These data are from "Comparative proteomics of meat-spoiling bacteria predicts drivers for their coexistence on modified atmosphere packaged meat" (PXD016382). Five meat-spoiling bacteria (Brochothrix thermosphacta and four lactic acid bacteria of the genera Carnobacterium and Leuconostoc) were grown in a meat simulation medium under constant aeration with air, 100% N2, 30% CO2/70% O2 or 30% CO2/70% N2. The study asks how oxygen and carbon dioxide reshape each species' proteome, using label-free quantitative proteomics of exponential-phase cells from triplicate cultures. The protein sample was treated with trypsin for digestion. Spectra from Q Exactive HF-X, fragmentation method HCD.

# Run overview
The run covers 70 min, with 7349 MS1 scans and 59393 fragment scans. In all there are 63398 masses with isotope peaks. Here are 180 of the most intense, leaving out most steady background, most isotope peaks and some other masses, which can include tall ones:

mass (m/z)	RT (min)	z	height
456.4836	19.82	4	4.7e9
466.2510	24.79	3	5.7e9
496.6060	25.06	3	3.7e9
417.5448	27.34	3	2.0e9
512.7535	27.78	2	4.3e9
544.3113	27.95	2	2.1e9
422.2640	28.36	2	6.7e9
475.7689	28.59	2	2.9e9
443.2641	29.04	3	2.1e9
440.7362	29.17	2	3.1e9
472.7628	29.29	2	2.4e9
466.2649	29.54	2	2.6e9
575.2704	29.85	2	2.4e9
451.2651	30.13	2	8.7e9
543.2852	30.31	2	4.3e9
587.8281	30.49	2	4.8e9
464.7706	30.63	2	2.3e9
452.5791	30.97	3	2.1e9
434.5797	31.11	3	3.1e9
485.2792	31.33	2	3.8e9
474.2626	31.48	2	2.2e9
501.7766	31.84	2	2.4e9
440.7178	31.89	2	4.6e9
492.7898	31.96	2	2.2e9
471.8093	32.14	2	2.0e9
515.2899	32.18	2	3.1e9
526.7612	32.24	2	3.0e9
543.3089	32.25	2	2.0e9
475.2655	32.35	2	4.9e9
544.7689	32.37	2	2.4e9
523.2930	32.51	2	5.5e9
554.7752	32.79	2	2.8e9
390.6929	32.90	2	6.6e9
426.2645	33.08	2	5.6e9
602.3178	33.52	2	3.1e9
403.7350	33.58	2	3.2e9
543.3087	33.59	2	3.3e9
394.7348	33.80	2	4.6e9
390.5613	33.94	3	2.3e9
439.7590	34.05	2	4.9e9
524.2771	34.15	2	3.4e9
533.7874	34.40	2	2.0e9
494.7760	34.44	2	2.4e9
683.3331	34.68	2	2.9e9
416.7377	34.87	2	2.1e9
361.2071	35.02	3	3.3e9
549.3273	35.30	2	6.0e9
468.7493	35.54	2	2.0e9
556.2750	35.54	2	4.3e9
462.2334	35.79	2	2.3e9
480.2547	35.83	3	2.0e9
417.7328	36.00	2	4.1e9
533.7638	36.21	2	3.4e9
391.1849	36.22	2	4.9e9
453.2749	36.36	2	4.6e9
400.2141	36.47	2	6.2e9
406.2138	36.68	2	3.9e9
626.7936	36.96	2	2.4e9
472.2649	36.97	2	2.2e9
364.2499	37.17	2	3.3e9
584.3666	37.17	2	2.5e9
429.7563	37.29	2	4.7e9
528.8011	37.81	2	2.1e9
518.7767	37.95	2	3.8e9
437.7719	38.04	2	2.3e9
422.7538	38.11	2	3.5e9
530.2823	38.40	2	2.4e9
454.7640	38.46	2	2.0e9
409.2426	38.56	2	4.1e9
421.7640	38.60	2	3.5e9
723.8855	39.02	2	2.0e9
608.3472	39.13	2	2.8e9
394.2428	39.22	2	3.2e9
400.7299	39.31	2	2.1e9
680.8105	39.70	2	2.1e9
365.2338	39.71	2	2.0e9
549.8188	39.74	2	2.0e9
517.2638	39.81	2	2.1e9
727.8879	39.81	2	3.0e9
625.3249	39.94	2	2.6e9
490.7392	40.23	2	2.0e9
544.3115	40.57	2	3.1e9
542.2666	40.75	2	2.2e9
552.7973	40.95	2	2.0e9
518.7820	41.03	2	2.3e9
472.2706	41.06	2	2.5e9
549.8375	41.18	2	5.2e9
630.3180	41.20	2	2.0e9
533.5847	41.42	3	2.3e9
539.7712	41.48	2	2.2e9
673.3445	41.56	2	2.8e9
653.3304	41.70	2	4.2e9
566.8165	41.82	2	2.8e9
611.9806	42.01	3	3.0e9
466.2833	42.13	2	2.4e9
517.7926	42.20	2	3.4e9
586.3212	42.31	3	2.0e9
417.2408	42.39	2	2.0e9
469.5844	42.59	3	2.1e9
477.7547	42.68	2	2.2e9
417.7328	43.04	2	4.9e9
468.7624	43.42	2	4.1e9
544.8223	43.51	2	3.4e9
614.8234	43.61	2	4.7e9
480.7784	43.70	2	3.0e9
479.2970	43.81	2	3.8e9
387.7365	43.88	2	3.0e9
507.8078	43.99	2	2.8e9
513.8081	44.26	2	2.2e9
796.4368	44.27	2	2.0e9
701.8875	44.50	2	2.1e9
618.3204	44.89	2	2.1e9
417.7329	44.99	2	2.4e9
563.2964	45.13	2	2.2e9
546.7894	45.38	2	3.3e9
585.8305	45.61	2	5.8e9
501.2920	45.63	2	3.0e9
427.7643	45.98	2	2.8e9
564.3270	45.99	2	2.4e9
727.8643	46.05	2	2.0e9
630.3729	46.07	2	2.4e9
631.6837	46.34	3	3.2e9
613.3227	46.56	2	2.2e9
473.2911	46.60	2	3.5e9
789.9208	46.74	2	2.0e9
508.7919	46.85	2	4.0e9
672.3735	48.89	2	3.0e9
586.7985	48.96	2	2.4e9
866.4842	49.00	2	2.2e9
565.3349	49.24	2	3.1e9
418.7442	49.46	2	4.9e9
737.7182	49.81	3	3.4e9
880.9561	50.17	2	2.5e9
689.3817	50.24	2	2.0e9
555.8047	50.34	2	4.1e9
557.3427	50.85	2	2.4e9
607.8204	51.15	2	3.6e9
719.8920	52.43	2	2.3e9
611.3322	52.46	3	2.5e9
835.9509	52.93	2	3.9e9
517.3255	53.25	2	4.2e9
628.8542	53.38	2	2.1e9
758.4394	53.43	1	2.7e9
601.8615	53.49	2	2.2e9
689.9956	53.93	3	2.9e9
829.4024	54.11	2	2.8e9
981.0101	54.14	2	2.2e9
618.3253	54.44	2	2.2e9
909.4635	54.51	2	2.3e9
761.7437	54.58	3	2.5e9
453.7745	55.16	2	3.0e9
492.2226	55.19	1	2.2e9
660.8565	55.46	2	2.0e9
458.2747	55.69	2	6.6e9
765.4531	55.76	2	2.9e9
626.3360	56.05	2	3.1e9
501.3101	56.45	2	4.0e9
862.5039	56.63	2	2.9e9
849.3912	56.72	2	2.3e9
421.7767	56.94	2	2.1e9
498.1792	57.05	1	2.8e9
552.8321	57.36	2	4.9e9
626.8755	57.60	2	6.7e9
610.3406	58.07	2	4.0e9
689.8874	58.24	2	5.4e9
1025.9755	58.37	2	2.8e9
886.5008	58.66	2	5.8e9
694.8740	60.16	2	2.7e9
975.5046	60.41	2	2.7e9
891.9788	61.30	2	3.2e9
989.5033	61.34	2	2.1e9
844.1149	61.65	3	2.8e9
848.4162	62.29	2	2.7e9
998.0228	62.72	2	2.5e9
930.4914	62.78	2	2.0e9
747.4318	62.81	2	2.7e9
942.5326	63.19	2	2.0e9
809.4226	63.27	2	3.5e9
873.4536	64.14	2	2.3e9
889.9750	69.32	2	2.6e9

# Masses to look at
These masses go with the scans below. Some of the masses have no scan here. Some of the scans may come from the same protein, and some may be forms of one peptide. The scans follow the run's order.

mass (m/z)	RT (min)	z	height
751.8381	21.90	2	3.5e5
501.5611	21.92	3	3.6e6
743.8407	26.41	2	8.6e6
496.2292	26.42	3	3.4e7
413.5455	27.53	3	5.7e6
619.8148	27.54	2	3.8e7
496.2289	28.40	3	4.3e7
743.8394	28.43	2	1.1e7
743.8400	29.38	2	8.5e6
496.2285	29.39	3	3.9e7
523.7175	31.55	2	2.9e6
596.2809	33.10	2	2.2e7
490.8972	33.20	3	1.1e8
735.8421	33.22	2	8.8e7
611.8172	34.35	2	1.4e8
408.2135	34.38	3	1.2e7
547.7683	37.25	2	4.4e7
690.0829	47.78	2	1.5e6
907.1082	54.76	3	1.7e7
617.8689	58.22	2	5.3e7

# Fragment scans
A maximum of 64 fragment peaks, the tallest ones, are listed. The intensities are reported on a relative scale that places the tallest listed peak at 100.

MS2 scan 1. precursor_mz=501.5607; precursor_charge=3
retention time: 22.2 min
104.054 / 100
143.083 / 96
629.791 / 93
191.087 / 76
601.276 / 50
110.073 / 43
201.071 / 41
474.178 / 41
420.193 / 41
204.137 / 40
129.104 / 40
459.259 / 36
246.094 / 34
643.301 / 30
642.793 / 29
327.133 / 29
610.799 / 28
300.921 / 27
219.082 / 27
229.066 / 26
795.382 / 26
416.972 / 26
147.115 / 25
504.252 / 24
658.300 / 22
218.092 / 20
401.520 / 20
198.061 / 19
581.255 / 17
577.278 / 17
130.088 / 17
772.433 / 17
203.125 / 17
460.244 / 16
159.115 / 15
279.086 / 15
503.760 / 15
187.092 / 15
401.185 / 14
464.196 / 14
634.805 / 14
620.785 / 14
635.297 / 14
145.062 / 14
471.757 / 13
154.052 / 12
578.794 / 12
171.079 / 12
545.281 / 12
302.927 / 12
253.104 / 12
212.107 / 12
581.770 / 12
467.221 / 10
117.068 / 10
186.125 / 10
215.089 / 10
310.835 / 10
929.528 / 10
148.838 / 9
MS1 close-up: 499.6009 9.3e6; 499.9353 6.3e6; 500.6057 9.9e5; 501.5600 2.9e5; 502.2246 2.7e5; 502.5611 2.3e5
Peak labels: 104.05 [imm M] | 129.10 [y1-H2O] | 130.09 [y1-NH3] | 147.12 [y1] | 191.09 [a2] | 201.07 [b2-H2O] | 219.08 [b2] | 459.26 [y4] | 460.24 [y8++] | 471.76 [y9-CH4SO++] | 503.76 [y9++] | 545.28 [y10-CH4SO++] | 577.28 [y10++] | 610.80 [y11-CH4SO++] | 642.79 [y11++] | 772.43 [y7]
Match: SMMM[Oxidation]SM[Oxidation]GQKPSQK (confidence 95%)
Protein: UPF0154 protein C122C_1239 (C122C_1239, A0A9Q3SZI4)

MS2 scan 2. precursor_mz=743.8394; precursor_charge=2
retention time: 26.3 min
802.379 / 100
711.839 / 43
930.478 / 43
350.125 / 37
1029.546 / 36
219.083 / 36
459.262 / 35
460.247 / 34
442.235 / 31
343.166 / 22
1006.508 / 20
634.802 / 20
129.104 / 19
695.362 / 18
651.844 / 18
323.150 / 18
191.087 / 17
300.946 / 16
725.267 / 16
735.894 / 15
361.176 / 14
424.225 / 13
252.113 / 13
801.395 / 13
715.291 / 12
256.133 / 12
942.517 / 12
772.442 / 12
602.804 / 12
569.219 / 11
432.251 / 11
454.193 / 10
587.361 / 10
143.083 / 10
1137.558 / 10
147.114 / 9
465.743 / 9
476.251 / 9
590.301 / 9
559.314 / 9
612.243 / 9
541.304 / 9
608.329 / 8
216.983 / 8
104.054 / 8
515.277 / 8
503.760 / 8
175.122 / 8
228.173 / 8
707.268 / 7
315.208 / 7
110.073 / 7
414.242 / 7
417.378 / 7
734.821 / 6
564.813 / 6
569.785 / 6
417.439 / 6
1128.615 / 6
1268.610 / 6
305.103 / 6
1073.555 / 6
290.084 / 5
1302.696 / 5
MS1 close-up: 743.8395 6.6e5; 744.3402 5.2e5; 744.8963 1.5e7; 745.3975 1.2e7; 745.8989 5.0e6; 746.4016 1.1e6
Relative to scan 1, this peptide measures about 16.00 Da lighter. The peaks in common include scan 1's b2, y1, y4, y7, y8++ and y9++. Moved by the same mass, divided by the ion's charge: scan 1's y11++ to 634.80.
Peak labels: 104.05 [imm M] | 129.10 [y1-H2O] | 147.11 [y1] | 191.09 [a2] | 219.08 [b2] | 350.13 [b3] | 442.24 [y4-NH3] | 459.26 [y4] | 460.25 [y8++] | 503.76 [y9++] | 587.36 [y5] | 602.80 [y11-CH4SO++] | 634.80 [y11++] | 711.84 [parent-CH4SO++] | 772.44 [y7] | 942.52 [y9-CH4SO] | 1006.51 [y9] | 1073.56 [y10-CH4SO] | 1137.56 [y10]
Match: SMMMSM[Oxidation]GQKPSQK (confidence 99%)
Protein: UPF0154 protein C122C_1239 (C122C_1239, A0A9Q3SZI4)
Looks chimeric with: VSSSVVKPNNEATR, 2+, precursor 744.41. Ions: 175.12 [y1] | 361.18 [b4] | 476.25 [y4] | 559.31 [b6] | 590.30 [y5] | 801.40 [y7]

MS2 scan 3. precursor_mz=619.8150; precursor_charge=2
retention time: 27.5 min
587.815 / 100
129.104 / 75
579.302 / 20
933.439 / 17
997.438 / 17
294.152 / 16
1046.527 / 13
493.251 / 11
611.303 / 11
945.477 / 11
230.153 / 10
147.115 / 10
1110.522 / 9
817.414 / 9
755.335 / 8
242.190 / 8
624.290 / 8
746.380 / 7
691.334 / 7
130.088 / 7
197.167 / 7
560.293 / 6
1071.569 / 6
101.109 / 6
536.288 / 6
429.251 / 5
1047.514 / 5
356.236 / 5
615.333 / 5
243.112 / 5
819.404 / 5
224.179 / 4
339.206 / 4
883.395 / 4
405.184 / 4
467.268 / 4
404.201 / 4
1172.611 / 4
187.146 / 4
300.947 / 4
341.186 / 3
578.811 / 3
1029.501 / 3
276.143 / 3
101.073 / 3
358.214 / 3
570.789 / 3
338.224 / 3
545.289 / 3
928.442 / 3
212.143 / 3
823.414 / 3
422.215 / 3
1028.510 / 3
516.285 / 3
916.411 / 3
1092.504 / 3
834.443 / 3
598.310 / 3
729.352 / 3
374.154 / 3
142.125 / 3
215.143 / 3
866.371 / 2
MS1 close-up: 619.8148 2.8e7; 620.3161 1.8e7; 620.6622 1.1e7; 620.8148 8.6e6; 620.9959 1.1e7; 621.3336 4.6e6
Peak labels: 101.07 [imm Q] | 101.11 [a1] | 129.10 [y1-H2O] | 130.09 [y1-NH3] | 147.12 [y1] | 224.18 [b2-H2O] | 230.15 [y2-CH4SO] | 242.19 [b2] | 276.14 [y2-H2O] | 294.15 [y2] | 338.22 [b3-H2O] | 339.21 [b3-NH3] | 356.24 [b3] | 358.21 [y3-CH4SO] | 374.15 [internal NQM] | 404.20 [y3-H2O] | 405.18 [y3-NH3] | 422.22 [y3] | 429.25 [y4-CH4SO] | 467.27 [b4-NH3] | 493.25 [y4] | 560.29 [y5-CH4SO] | 587.82 [parent-CH4SO++] | 598.31 [b5-NH3] | 611.30 [parent-NH3++] | 615.33 [b5] | 624.29 [y5] | 691.33 [y6-CH4SO] | 729.35 [b6-NH3] | 746.38 [b6] | 755.34 [y6] | 817.41 [b7] | 866.37 [y7-NH3] | 883.40 [y7] | 928.44 [b8-NH3] | 933.44 [y8-CH4SO] | 945.48 [b8] | 997.44 [y8] | 1028.51 [b9-CH4SO] | 1046.53 [y9-CH4SO] | 1092.50 [b9] | 1110.52 [y9]
Match: KLNQMMAQM[Oxidation]K (confidence 99%)
Protein: UPF0154 protein C122C_1239 (C122C_1239, A0A9Q3SZI4)

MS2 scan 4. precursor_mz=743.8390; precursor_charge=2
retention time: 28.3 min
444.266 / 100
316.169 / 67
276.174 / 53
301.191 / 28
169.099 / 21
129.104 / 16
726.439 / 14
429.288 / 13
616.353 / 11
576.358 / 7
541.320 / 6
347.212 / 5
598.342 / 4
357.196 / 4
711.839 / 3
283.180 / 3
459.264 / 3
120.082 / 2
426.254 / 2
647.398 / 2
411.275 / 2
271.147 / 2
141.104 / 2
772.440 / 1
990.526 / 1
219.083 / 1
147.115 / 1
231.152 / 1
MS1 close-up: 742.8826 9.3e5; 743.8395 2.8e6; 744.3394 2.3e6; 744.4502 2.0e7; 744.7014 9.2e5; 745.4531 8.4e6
Peak labels: 129.10 [y1-H2O] | 147.12 [y1] | 219.08 [b2] | 459.26 [y4] | 772.44 [y7]
Match: SMMM[Oxidation]SMGQKPSQK (confidence 50%) or SMM[Oxidation]MSMGQKPSQK (confidence 20%) or SMMMSM[Oxidation]GQKPSQK (confidence 20%)
The site of the modification is ambiguous.
Protein: UPF0154 protein C122C_1239 (C122C_1239, A0A9Q3SZI4)

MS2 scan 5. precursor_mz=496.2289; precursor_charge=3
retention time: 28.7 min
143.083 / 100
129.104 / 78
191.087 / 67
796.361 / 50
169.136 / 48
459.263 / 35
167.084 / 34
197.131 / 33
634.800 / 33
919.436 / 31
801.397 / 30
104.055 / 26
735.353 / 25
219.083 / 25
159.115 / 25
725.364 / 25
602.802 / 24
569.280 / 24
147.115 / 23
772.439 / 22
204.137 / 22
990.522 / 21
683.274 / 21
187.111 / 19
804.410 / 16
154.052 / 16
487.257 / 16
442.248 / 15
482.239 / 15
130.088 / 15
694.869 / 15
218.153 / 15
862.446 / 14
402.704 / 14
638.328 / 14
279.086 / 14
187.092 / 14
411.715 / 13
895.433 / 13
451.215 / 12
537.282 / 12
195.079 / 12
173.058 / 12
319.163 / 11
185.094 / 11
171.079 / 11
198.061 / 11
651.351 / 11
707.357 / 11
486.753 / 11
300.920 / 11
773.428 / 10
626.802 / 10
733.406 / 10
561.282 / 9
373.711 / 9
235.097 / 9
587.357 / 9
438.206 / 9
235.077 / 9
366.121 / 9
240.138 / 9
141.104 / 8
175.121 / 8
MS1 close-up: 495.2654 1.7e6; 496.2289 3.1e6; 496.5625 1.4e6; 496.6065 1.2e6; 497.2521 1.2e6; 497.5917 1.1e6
Same neutral mass as scan 2, in a different charge state, but 2 min later. A modification may sit on another residue here, which would move the fragments between the two sites. The peaks in common include that scan's b2, y1, y4, y5, y7 and y11++.
Peak labels: 104.06 [imm M] | 129.10 [y1-H2O] | 130.09 [y1-NH3] | 147.12 [y1] | 191.09 [a2] | 219.08 [b2] | 366.12 [b3] | 459.26 [y4] | 486.75 [y9-H2O++] | 561.28 [y10++] | 587.36 [y5] | 602.80 [y11-CH4SO++] | 634.80 [y11++] | 772.44 [y7] | 990.52 [y9]
Match: SMM[Oxidation]MSMGQKPSQK (confidence 65%) or SM[Oxidation]MMSMGQKPSQK (confidence 20%) or SMMM[Oxidation]SMGQKPSQK (confidence 10%)
The site of the modification is ambiguous.
Protein: UPF0154 protein C122C_1239 (C122C_1239, A0A9Q3SZI4)

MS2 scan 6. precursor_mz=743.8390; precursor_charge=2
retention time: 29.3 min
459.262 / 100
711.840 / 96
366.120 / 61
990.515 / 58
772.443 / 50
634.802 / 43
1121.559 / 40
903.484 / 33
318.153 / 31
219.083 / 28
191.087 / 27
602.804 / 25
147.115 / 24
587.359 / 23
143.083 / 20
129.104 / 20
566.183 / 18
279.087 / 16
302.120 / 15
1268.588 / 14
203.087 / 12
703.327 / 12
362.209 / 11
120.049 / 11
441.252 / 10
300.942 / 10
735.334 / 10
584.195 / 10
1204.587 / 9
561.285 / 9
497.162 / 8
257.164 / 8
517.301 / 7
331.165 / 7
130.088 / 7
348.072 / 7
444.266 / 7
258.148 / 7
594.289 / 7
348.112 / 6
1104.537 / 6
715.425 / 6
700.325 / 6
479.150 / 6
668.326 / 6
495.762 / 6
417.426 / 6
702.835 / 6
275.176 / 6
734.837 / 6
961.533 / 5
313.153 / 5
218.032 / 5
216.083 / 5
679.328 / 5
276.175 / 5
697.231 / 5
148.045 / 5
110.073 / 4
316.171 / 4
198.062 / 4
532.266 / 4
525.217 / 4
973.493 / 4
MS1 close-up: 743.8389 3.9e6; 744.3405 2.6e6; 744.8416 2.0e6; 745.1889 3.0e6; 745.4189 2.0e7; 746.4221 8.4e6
The same precursor as scan 2, but 3 min later. A modification may sit on another residue here, which would move the fragments between the two sites. Shared peaks include scan 2's b2, y1, y4, y5, y7 and y11++.
Peak labels: 129.10 [y1-H2O] | 130.09 [y1-NH3] | 147.12 [y1] | 191.09 [a2] | 219.08 [b2] | 257.16 [y2-H2O] | 258.15 [y2-NH3] | 275.18 [y2] | 279.09 [internal MM[Oxidation]] | 302.12 [b3-CH4SO] | 313.15 [internal PSQ] | 348.11 [b3-H2O] | 362.21 [y3] | 366.12 [b3] | 441.25 [y4-H2O] | 459.26 [y4] | 479.15 [b4-H2O] | 495.76 [y9++] | 497.16 [b4] | 561.29 [y10++] | 566.18 [b5-H2O] | 584.20 [b5] | 587.36 [y5] | 602.80 [y11-CH4SO++] | 634.80 [y11++] | 668.33 [y12-CH4SO++] | 697.23 [b6-H2O] | 700.33 [y12++] | 711.84 [parent-CH4SO++] | 715.43 [y6] | 734.84 [parent-H2O++] | 735.33 [parent-H2O++ iso1] | 772.44 [y7] | 903.48 [y8] | 973.49 [y9-NH3] | 990.52 [y9] | 1104.54 [y10-NH3] | 1121.56 [y10] | 1268.59 [y11]
Match: SMM[Oxidation]MSMGQKPSQK (confidence 99%)
Protein: UPF0154 protein C122C_1239 (C122C_1239, A0A9Q3SZI4)

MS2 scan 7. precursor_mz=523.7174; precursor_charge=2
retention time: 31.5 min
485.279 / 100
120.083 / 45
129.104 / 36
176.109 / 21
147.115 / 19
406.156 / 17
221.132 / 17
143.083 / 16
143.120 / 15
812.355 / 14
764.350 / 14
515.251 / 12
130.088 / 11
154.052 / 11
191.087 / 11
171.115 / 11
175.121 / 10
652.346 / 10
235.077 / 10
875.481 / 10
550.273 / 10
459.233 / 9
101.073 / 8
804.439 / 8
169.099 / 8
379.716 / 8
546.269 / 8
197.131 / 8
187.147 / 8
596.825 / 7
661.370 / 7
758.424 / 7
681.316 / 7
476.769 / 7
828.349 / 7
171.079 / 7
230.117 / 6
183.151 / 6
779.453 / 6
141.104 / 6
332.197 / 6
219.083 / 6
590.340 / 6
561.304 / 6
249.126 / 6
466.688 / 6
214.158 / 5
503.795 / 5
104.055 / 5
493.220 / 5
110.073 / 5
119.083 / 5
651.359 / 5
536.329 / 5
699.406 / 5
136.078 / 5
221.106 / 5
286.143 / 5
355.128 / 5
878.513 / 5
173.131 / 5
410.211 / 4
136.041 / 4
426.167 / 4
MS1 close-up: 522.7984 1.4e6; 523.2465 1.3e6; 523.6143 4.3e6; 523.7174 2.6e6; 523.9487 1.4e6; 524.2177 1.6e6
Relative to scan 6, this peptide measures about 440.24 Da lighter. Shared peaks include that scan's y1. Moved by the same mass: scan 6's y7 to 332.20 (y3 here), y9 to 550.27 (y5 here), y10 to 681.32 (y6 here).
Peak labels: 101.07 [imm Q] | 104.06 [imm M] | 129.10 [y1-H2O] | 130.09 [y1-NH3] | 147.12 [y1] | 171.08 [b2-CH4SO] | 235.08 [b2] | 332.20 [y3] | 550.27 [y5] | 681.32 [y6] | 812.36 [y7]
Match: SM[Oxidation]MMSMGQK (confidence 55%) or SMM[Oxidation]MSMGQK (confidence 30%) or something else (confidence 15%)
The site of the modification is ambiguous.
Protein: UPF0154 protein C122C_1239 (C122C_1239, A0A9Q3SZI4), if the peptide is right

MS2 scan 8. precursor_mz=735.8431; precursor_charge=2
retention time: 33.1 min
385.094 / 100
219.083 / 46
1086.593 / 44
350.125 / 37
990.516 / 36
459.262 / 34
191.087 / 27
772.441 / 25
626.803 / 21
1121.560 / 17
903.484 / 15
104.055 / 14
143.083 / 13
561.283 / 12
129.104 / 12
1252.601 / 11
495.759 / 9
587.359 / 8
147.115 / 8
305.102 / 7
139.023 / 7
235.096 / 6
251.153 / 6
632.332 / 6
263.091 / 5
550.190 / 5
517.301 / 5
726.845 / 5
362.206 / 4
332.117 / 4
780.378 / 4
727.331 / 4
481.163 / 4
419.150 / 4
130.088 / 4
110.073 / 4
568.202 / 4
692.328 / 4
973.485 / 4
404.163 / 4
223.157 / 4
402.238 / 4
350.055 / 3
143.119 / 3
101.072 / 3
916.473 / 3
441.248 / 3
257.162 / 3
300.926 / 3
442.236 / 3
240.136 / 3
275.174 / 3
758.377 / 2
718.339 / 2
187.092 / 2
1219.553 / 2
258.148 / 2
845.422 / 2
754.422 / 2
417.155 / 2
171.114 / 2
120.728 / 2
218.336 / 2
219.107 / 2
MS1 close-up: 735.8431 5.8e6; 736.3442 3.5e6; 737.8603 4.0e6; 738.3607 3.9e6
Against scan 6, the neutral mass is about 15.99 Da lighter. Shared peaks include that scan's y4, y5, y7, y8, y9, y9++, y10 and y10++. Shifted by that mass, divided by the ion's charge: scan 6's b3 to 350.13, b4 to 481.16, b5 to 568.20, y11 to 1252.60, y11++ to 626.80.
Peak labels: 101.07 [imm Q] | 104.06 [imm M] | 129.10 [y1-H2O] | 130.09 [y1-NH3] | 147.12 [y1] | 191.09 [a2] | 219.08 [b2] | 235.10 [internal MM-CO] | 257.16 [y2-H2O] | 258.15 [y2-NH3] | 263.09 [internal MM] | 275.17 [y2] | 332.12 [b3-H2O] | 350.13 [b3] | 362.21 [y3] | 404.16 [internal SMGQ] | 441.25 [y4-H2O] | 442.24 [y4-NH3] | 459.26 [y4] | 481.16 [b4] | 495.76 [y9++] | 550.19 [b5-H2O] | 561.28 [y10++] | 568.20 [b5] | 587.36 [y5] | 626.80 [y11++] | 692.33 [y12++] | 727.33 [parent-NH3++] | 772.44 [y7] | 903.48 [y8] | 973.49 [y9-NH3] | 990.52 [y9] | 1121.56 [y10] | 1252.60 [y11]
Match: SMMMSMGQKPSQK (confidence 99%)
Protein: UPF0154 protein C122C_1239 (C122C_1239, A0A9Q3SZI4)

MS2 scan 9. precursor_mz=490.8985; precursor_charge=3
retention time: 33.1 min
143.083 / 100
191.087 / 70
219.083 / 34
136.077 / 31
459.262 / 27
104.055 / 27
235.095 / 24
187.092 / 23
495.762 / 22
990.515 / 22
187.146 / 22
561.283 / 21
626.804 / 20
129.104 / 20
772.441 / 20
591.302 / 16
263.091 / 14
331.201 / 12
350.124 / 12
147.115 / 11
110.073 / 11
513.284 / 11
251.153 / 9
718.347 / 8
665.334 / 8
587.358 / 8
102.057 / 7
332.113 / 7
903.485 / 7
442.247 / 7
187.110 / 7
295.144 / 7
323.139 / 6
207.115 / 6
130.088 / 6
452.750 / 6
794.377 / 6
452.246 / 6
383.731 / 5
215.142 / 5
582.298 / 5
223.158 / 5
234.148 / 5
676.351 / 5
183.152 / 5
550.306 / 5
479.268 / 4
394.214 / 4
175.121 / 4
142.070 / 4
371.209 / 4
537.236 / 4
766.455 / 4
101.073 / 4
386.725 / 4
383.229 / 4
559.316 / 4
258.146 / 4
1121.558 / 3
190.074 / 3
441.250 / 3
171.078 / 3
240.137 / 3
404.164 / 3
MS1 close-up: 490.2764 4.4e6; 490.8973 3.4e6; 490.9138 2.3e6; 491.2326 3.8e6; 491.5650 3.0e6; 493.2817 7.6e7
Same neutral mass as scan 8, at another charge and at about the same time. Recurring here: scan 8's y5, y7, y8, y9, y9++, y10, y10++ and y11++.
Peak labels: 101.07 [imm Q] | 104.06 [imm M] | 129.10 [y1-H2O] | 130.09 [y1-NH3] | 147.12 [y1] | 191.09 [a2] | 219.08 [b2] | 235.10 [internal MM-CO] | 258.15 [y2-NH3] | 263.09 [internal MM] | 332.11 [b3-H2O] | 350.12 [b3] | 386.73 [y7++] | 404.16 [internal SMGQ] | 441.25 [y4-H2O] | 452.25 [y8++] | 452.75 [y8++ iso1] | 459.26 [y4] | 495.76 [y9++] | 561.28 [y10++] | 587.36 [y5] | 626.80 [y11++] | 772.44 [y7] | 903.49 [y8] | 990.52 [y9] | 1121.56 [y10]
Match: SMMMSMGQKPSQK (confidence 99%)
Protein: UPF0154 protein C122C_1239 (C122C_1239, A0A9Q3SZI4)

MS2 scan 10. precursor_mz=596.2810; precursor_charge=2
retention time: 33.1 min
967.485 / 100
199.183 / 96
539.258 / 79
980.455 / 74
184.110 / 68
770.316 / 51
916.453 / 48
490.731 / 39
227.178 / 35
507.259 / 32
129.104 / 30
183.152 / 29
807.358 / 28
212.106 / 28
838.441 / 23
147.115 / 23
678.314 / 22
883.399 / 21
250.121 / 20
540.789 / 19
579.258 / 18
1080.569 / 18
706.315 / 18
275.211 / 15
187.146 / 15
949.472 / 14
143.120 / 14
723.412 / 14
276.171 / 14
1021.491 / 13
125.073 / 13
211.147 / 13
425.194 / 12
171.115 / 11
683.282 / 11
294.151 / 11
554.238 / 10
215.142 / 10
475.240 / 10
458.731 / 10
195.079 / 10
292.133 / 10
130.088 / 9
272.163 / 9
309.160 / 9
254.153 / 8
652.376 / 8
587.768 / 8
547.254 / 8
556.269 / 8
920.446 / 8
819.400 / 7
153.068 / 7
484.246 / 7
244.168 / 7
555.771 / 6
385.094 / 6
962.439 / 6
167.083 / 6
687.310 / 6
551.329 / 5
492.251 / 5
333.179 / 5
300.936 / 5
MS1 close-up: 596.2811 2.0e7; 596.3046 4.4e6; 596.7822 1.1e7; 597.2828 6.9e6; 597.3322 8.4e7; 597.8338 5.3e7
Peak labels: 129.10 [y1-H2O] | 130.09 [y1-NH3] | 147.12 [y1] | 184.11 [a2] | 195.08 [b2-NH3] | 212.11 [b2] | 292.13 [b3-NH3] | 294.15 [y2] | 309.16 [b3] | 425.19 [y3] | 458.73 [y8-CH4SO++] | 490.73 [y8++] | 492.25 [b5-NH3] | 507.26 [y9-CH4SO++] | 539.26 [y9++] | 554.24 [y4] | 556.27 [internal PISEE] | 587.77 [parent-NH3++] | 683.28 [y5] | 687.31 [internal PISEEM] | 706.32 [y6-CH4SO] | 770.32 [y6] | 819.40 [y7-CH4SO] | 883.40 [y7] | 916.45 [y8-CH4SO] | 962.44 [y8-H2O] | 980.46 [y8]
Match: NPPISEEMM[Oxidation]K (confidence 95%) or NPPISEEM[Oxidation]MK (confidence 5%)
The site of the modification is ambiguous.
Protein: UPF0154 protein C122C_1239 (C122C_1239, A0A9Q3SZI4)

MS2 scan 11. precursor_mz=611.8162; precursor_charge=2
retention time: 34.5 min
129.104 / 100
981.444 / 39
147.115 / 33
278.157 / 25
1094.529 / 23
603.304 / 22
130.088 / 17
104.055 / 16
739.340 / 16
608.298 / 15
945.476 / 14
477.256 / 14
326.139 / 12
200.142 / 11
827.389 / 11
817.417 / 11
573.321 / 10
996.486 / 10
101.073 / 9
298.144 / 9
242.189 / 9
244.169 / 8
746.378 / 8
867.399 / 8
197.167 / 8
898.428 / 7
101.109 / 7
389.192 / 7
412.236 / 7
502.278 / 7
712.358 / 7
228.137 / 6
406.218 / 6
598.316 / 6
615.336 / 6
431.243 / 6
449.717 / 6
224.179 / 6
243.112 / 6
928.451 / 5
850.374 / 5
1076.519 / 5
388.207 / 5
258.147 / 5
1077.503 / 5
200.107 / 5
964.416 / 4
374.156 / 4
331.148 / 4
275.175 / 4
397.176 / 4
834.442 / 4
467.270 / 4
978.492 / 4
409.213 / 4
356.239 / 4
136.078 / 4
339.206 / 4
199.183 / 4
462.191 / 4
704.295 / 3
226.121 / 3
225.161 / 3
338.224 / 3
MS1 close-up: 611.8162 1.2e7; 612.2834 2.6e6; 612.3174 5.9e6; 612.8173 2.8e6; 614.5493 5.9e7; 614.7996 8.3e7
Against scan 3, the neutral mass is about 16.00 Da lighter. The peaks in common include scan 3's b2, b5, b6, b7, b8 and y1. Moved by the same mass: that scan's b9 to 1076.52, y2 to 278.16, y3 to 406.22, y4 to 477.26, y5 to 608.30.
Peak labels: 101.07 [imm Q] | 101.11 [a1] | 104.06 [imm M] | 129.10 [y1-H2O] | 130.09 [y1-NH3] | 147.12 [y1] | 200.11 [internal AQ] | 200.14 [internal LN-CO] | 224.18 [b2-H2O] | 225.16 [b2-NH3] | 228.14 [internal LN] | 242.19 [b2] | 243.11 [internal NQ] | 278.16 [y2] | 331.15 [internal MAQ] | 338.22 [b3-H2O] | 339.21 [b3-NH3] | 374.16 [internal NQM] | 388.21 [y3-H2O] | 389.19 [y3-NH3] | 406.22 [y3] | 409.21 [b7++] | 462.19 [internal QMMA] | 467.27 [b4-NH3] | 477.26 [y4] | 598.32 [b5-NH3] | 603.30 [parent-NH3++] | 608.30 [y5] | 615.34 [b5] | 739.34 [y6] | 746.38 [b6] | 817.42 [b7] | 850.37 [y7-NH3] | 867.40 [y7] | 928.45 [b8-NH3] | 945.48 [b8] | 964.42 [y8-NH3] | 981.44 [y8] | 1076.52 [b9] | 1077.50 [y9-NH3] | 1094.53 [y9]
Match: KLNQMMAQMK (confidence 99%)
Protein: UPF0154 protein C122C_1239 (C122C_1239, A0A9Q3SZI4)

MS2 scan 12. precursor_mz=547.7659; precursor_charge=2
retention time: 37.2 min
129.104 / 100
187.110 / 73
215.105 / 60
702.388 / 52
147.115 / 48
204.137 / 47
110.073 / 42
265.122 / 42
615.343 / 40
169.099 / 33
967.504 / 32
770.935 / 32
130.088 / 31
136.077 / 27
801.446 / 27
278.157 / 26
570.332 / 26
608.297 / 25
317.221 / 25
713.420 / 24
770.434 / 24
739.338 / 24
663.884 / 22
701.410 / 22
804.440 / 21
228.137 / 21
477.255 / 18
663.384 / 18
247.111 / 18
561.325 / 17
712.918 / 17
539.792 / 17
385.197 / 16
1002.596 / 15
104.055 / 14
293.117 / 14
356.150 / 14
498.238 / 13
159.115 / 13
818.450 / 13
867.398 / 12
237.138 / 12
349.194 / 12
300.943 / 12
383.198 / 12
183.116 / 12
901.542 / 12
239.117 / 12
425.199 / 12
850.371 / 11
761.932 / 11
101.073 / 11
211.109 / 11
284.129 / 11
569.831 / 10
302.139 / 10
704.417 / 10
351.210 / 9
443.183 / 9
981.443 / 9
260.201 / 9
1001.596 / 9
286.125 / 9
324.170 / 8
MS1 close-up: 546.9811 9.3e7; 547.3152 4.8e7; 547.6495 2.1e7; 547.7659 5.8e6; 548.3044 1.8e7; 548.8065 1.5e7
Relative to scan 11, the neutral mass is about 128.10 Da lighter. Shared peaks include that scan's y1, y2, y4, y5, y6, y7 and y8.
Peak labels: 101.07 [imm Q] | 104.06 [imm M] | 129.10 [y1-H2O] | 130.09 [y1-NH3] | 147.12 [y1] | 211.11 [b2-NH3] | 228.14 [b2] | 278.16 [y2] | 477.26 [y4] | 608.30 [y5] | 739.34 [y6] | 850.37 [y7-NH3] | 867.40 [y7] | 981.44 [y8]
Match: LNQMMAQMK (confidence 90%)
Protein: UPF0154 protein C122C_1239 (C122C_1239, A0A9Q3SZI4)

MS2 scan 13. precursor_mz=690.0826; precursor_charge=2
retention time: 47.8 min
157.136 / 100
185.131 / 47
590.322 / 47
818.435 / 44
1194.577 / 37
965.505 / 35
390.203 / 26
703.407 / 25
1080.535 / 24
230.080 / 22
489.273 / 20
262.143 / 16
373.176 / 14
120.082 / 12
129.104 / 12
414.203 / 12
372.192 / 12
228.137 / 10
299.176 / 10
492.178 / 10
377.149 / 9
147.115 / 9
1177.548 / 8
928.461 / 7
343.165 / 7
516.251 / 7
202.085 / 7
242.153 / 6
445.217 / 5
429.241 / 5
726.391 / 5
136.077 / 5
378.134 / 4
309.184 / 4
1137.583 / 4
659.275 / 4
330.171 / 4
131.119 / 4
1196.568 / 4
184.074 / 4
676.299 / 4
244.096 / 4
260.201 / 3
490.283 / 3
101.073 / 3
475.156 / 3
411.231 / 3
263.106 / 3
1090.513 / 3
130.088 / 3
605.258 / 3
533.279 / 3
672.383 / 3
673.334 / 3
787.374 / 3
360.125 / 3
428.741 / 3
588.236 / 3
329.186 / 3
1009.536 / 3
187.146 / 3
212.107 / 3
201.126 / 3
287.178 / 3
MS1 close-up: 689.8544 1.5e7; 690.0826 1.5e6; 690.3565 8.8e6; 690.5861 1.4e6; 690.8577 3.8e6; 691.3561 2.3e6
Peak labels: none
Match: no reliable match

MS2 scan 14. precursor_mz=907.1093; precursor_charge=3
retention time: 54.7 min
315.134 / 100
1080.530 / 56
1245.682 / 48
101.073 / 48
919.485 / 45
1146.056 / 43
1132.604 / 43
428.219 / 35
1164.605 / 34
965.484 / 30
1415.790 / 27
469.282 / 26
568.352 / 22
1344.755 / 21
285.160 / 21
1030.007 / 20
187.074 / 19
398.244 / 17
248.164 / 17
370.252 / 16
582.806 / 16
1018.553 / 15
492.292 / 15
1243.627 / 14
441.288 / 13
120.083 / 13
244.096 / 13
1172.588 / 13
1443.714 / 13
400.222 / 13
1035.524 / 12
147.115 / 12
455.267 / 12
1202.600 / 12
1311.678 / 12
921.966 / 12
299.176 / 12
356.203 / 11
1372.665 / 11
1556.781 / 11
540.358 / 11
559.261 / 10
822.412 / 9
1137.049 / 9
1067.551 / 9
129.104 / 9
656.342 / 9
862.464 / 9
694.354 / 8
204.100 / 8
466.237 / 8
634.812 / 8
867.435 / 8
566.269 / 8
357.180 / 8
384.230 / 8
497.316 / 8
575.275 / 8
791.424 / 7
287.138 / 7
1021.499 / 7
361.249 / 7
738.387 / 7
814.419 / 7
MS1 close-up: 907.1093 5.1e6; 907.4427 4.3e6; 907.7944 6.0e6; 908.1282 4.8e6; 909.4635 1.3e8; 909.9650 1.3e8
Peak labels: 101.07 [imm Q] | 129.10 [y1-H2O] | 147.12 [y1] | 187.07 [b2] | 244.10 [internal DQ] | 248.16 [y2] | 287.14 [a3] | 315.13 [b3] | 357.18 [internal DQL] | 361.25 [y3] | 384.23 [internal QALA] | 400.22 [a4] | 428.22 [b4] | 492.29 [y4] | 559.26 [b5] | 694.35 [y6] | 814.42 [y15++] | 822.41 [y7] | 921.97 [y17++] | 965.48 [y18++] | 1021.50 [y19-NH3++] | 1030.01 [y19++] | 1035.52 [y9] | 1080.53 [y20++] | 1137.05 [y21-H2O++] | 1146.06 [y21++] | 1172.59 [y10] | 1202.60 [y22++] | 1243.63 [y11] | 1372.67 [y12] | 1443.71 [y13] | 1556.78 [y14]
Match: ADQLMTESSQALAEAHNVQSDMLTK via the M+1 peak (confidence 99%)
Protein: PTS lactose/cellobiose transporter subunit IIA (C122C_1301, A0A9Q3XT78)

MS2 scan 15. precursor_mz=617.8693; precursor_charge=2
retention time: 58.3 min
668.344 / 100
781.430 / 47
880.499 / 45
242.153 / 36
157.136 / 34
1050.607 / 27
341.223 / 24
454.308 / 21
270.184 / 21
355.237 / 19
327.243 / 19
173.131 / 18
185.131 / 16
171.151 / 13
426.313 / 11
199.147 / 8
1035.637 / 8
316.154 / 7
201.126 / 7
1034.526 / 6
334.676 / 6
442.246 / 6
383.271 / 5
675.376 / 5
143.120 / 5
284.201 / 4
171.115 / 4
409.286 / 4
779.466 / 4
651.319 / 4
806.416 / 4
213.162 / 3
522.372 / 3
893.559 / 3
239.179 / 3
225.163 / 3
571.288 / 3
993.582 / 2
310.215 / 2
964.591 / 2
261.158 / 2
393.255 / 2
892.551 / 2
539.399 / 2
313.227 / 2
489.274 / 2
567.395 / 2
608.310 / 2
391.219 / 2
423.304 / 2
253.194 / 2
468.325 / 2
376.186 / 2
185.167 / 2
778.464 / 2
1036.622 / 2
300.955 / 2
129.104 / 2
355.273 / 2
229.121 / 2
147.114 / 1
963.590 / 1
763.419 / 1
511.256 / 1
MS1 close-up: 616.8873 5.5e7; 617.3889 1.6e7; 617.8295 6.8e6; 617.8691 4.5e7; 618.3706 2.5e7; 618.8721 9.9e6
Peak labels: none
Match: no confident match

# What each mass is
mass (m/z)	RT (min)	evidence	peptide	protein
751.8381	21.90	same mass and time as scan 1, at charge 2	SMMM[Oxidation]SM[Oxidation]GQKPSQK	UPF0154 protein C122C_1239 (A0A9Q3SZI4)
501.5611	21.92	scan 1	SMMM[Oxidation]SM[Oxidation]GQKPSQK	UPF0154 protein C122C_1239 (A0A9Q3SZI4)
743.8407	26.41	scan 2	SMMMSM[Oxidation]GQKPSQK	UPF0154 protein C122C_1239 (A0A9Q3SZI4)
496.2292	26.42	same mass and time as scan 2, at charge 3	SMMMSM[Oxidation]GQKPSQK	UPF0154 protein C122C_1239 (A0A9Q3SZI4)
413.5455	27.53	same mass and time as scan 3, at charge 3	KLNQMMAQM[Oxidation]K	UPF0154 protein C122C_1239 (A0A9Q3SZI4)
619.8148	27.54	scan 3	KLNQMMAQM[Oxidation]K	UPF0154 protein C122C_1239 (A0A9Q3SZI4)
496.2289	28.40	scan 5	SMM[Oxidation]MSMGQKPSQK (site uncertain)	UPF0154 protein C122C_1239 (A0A9Q3SZI4)
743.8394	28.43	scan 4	SMMM[Oxidation]SMGQKPSQK (site uncertain)	UPF0154 protein C122C_1239 (A0A9Q3SZI4)
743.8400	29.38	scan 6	SMM[Oxidation]MSMGQKPSQK	UPF0154 protein C122C_1239 (A0A9Q3SZI4)
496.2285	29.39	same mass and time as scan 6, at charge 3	SMM[Oxidation]MSMGQKPSQK	UPF0154 protein C122C_1239 (A0A9Q3SZI4)
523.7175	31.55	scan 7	SM[Oxidation]MMSMGQK (uncertain)	UPF0154 protein C122C_1239 (A0A9Q3SZI4), if the peptide is right
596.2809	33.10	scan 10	NPPISEEMM[Oxidation]K (site uncertain)	UPF0154 protein C122C_1239 (A0A9Q3SZI4)
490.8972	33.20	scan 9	SMMMSMGQKPSQK	UPF0154 protein C122C_1239 (A0A9Q3SZI4)
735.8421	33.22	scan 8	SMMMSMGQKPSQK	UPF0154 protein C122C_1239 (A0A9Q3SZI4)
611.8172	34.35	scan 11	KLNQMMAQMK	UPF0154 protein C122C_1239 (A0A9Q3SZI4)
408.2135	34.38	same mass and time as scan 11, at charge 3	KLNQMMAQMK	UPF0154 protein C122C_1239 (A0A9Q3SZI4)
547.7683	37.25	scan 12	LNQMMAQMK	UPF0154 protein C122C_1239 (A0A9Q3SZI4)
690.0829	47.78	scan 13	not assigned	-
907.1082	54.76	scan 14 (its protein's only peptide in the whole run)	ADQLMTESSQALAEAHNVQSDMLTK via the M+1 peak	PTS lactose/cellobiose transporter subunit IIA (A0A9Q3XT78) (rests on one peptide)
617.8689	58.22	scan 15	not assigned	-

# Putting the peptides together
- Scans 1, 2, 3, 4, 5, 6, 8, 9, 10, 11 and 12: 4 peptides of UPF0154 protein C122C_1239 (C122C_1239, A0A9Q3SZI4). These scans cover residues 38-70 of its 79 residues. Scan 7 may belong here too.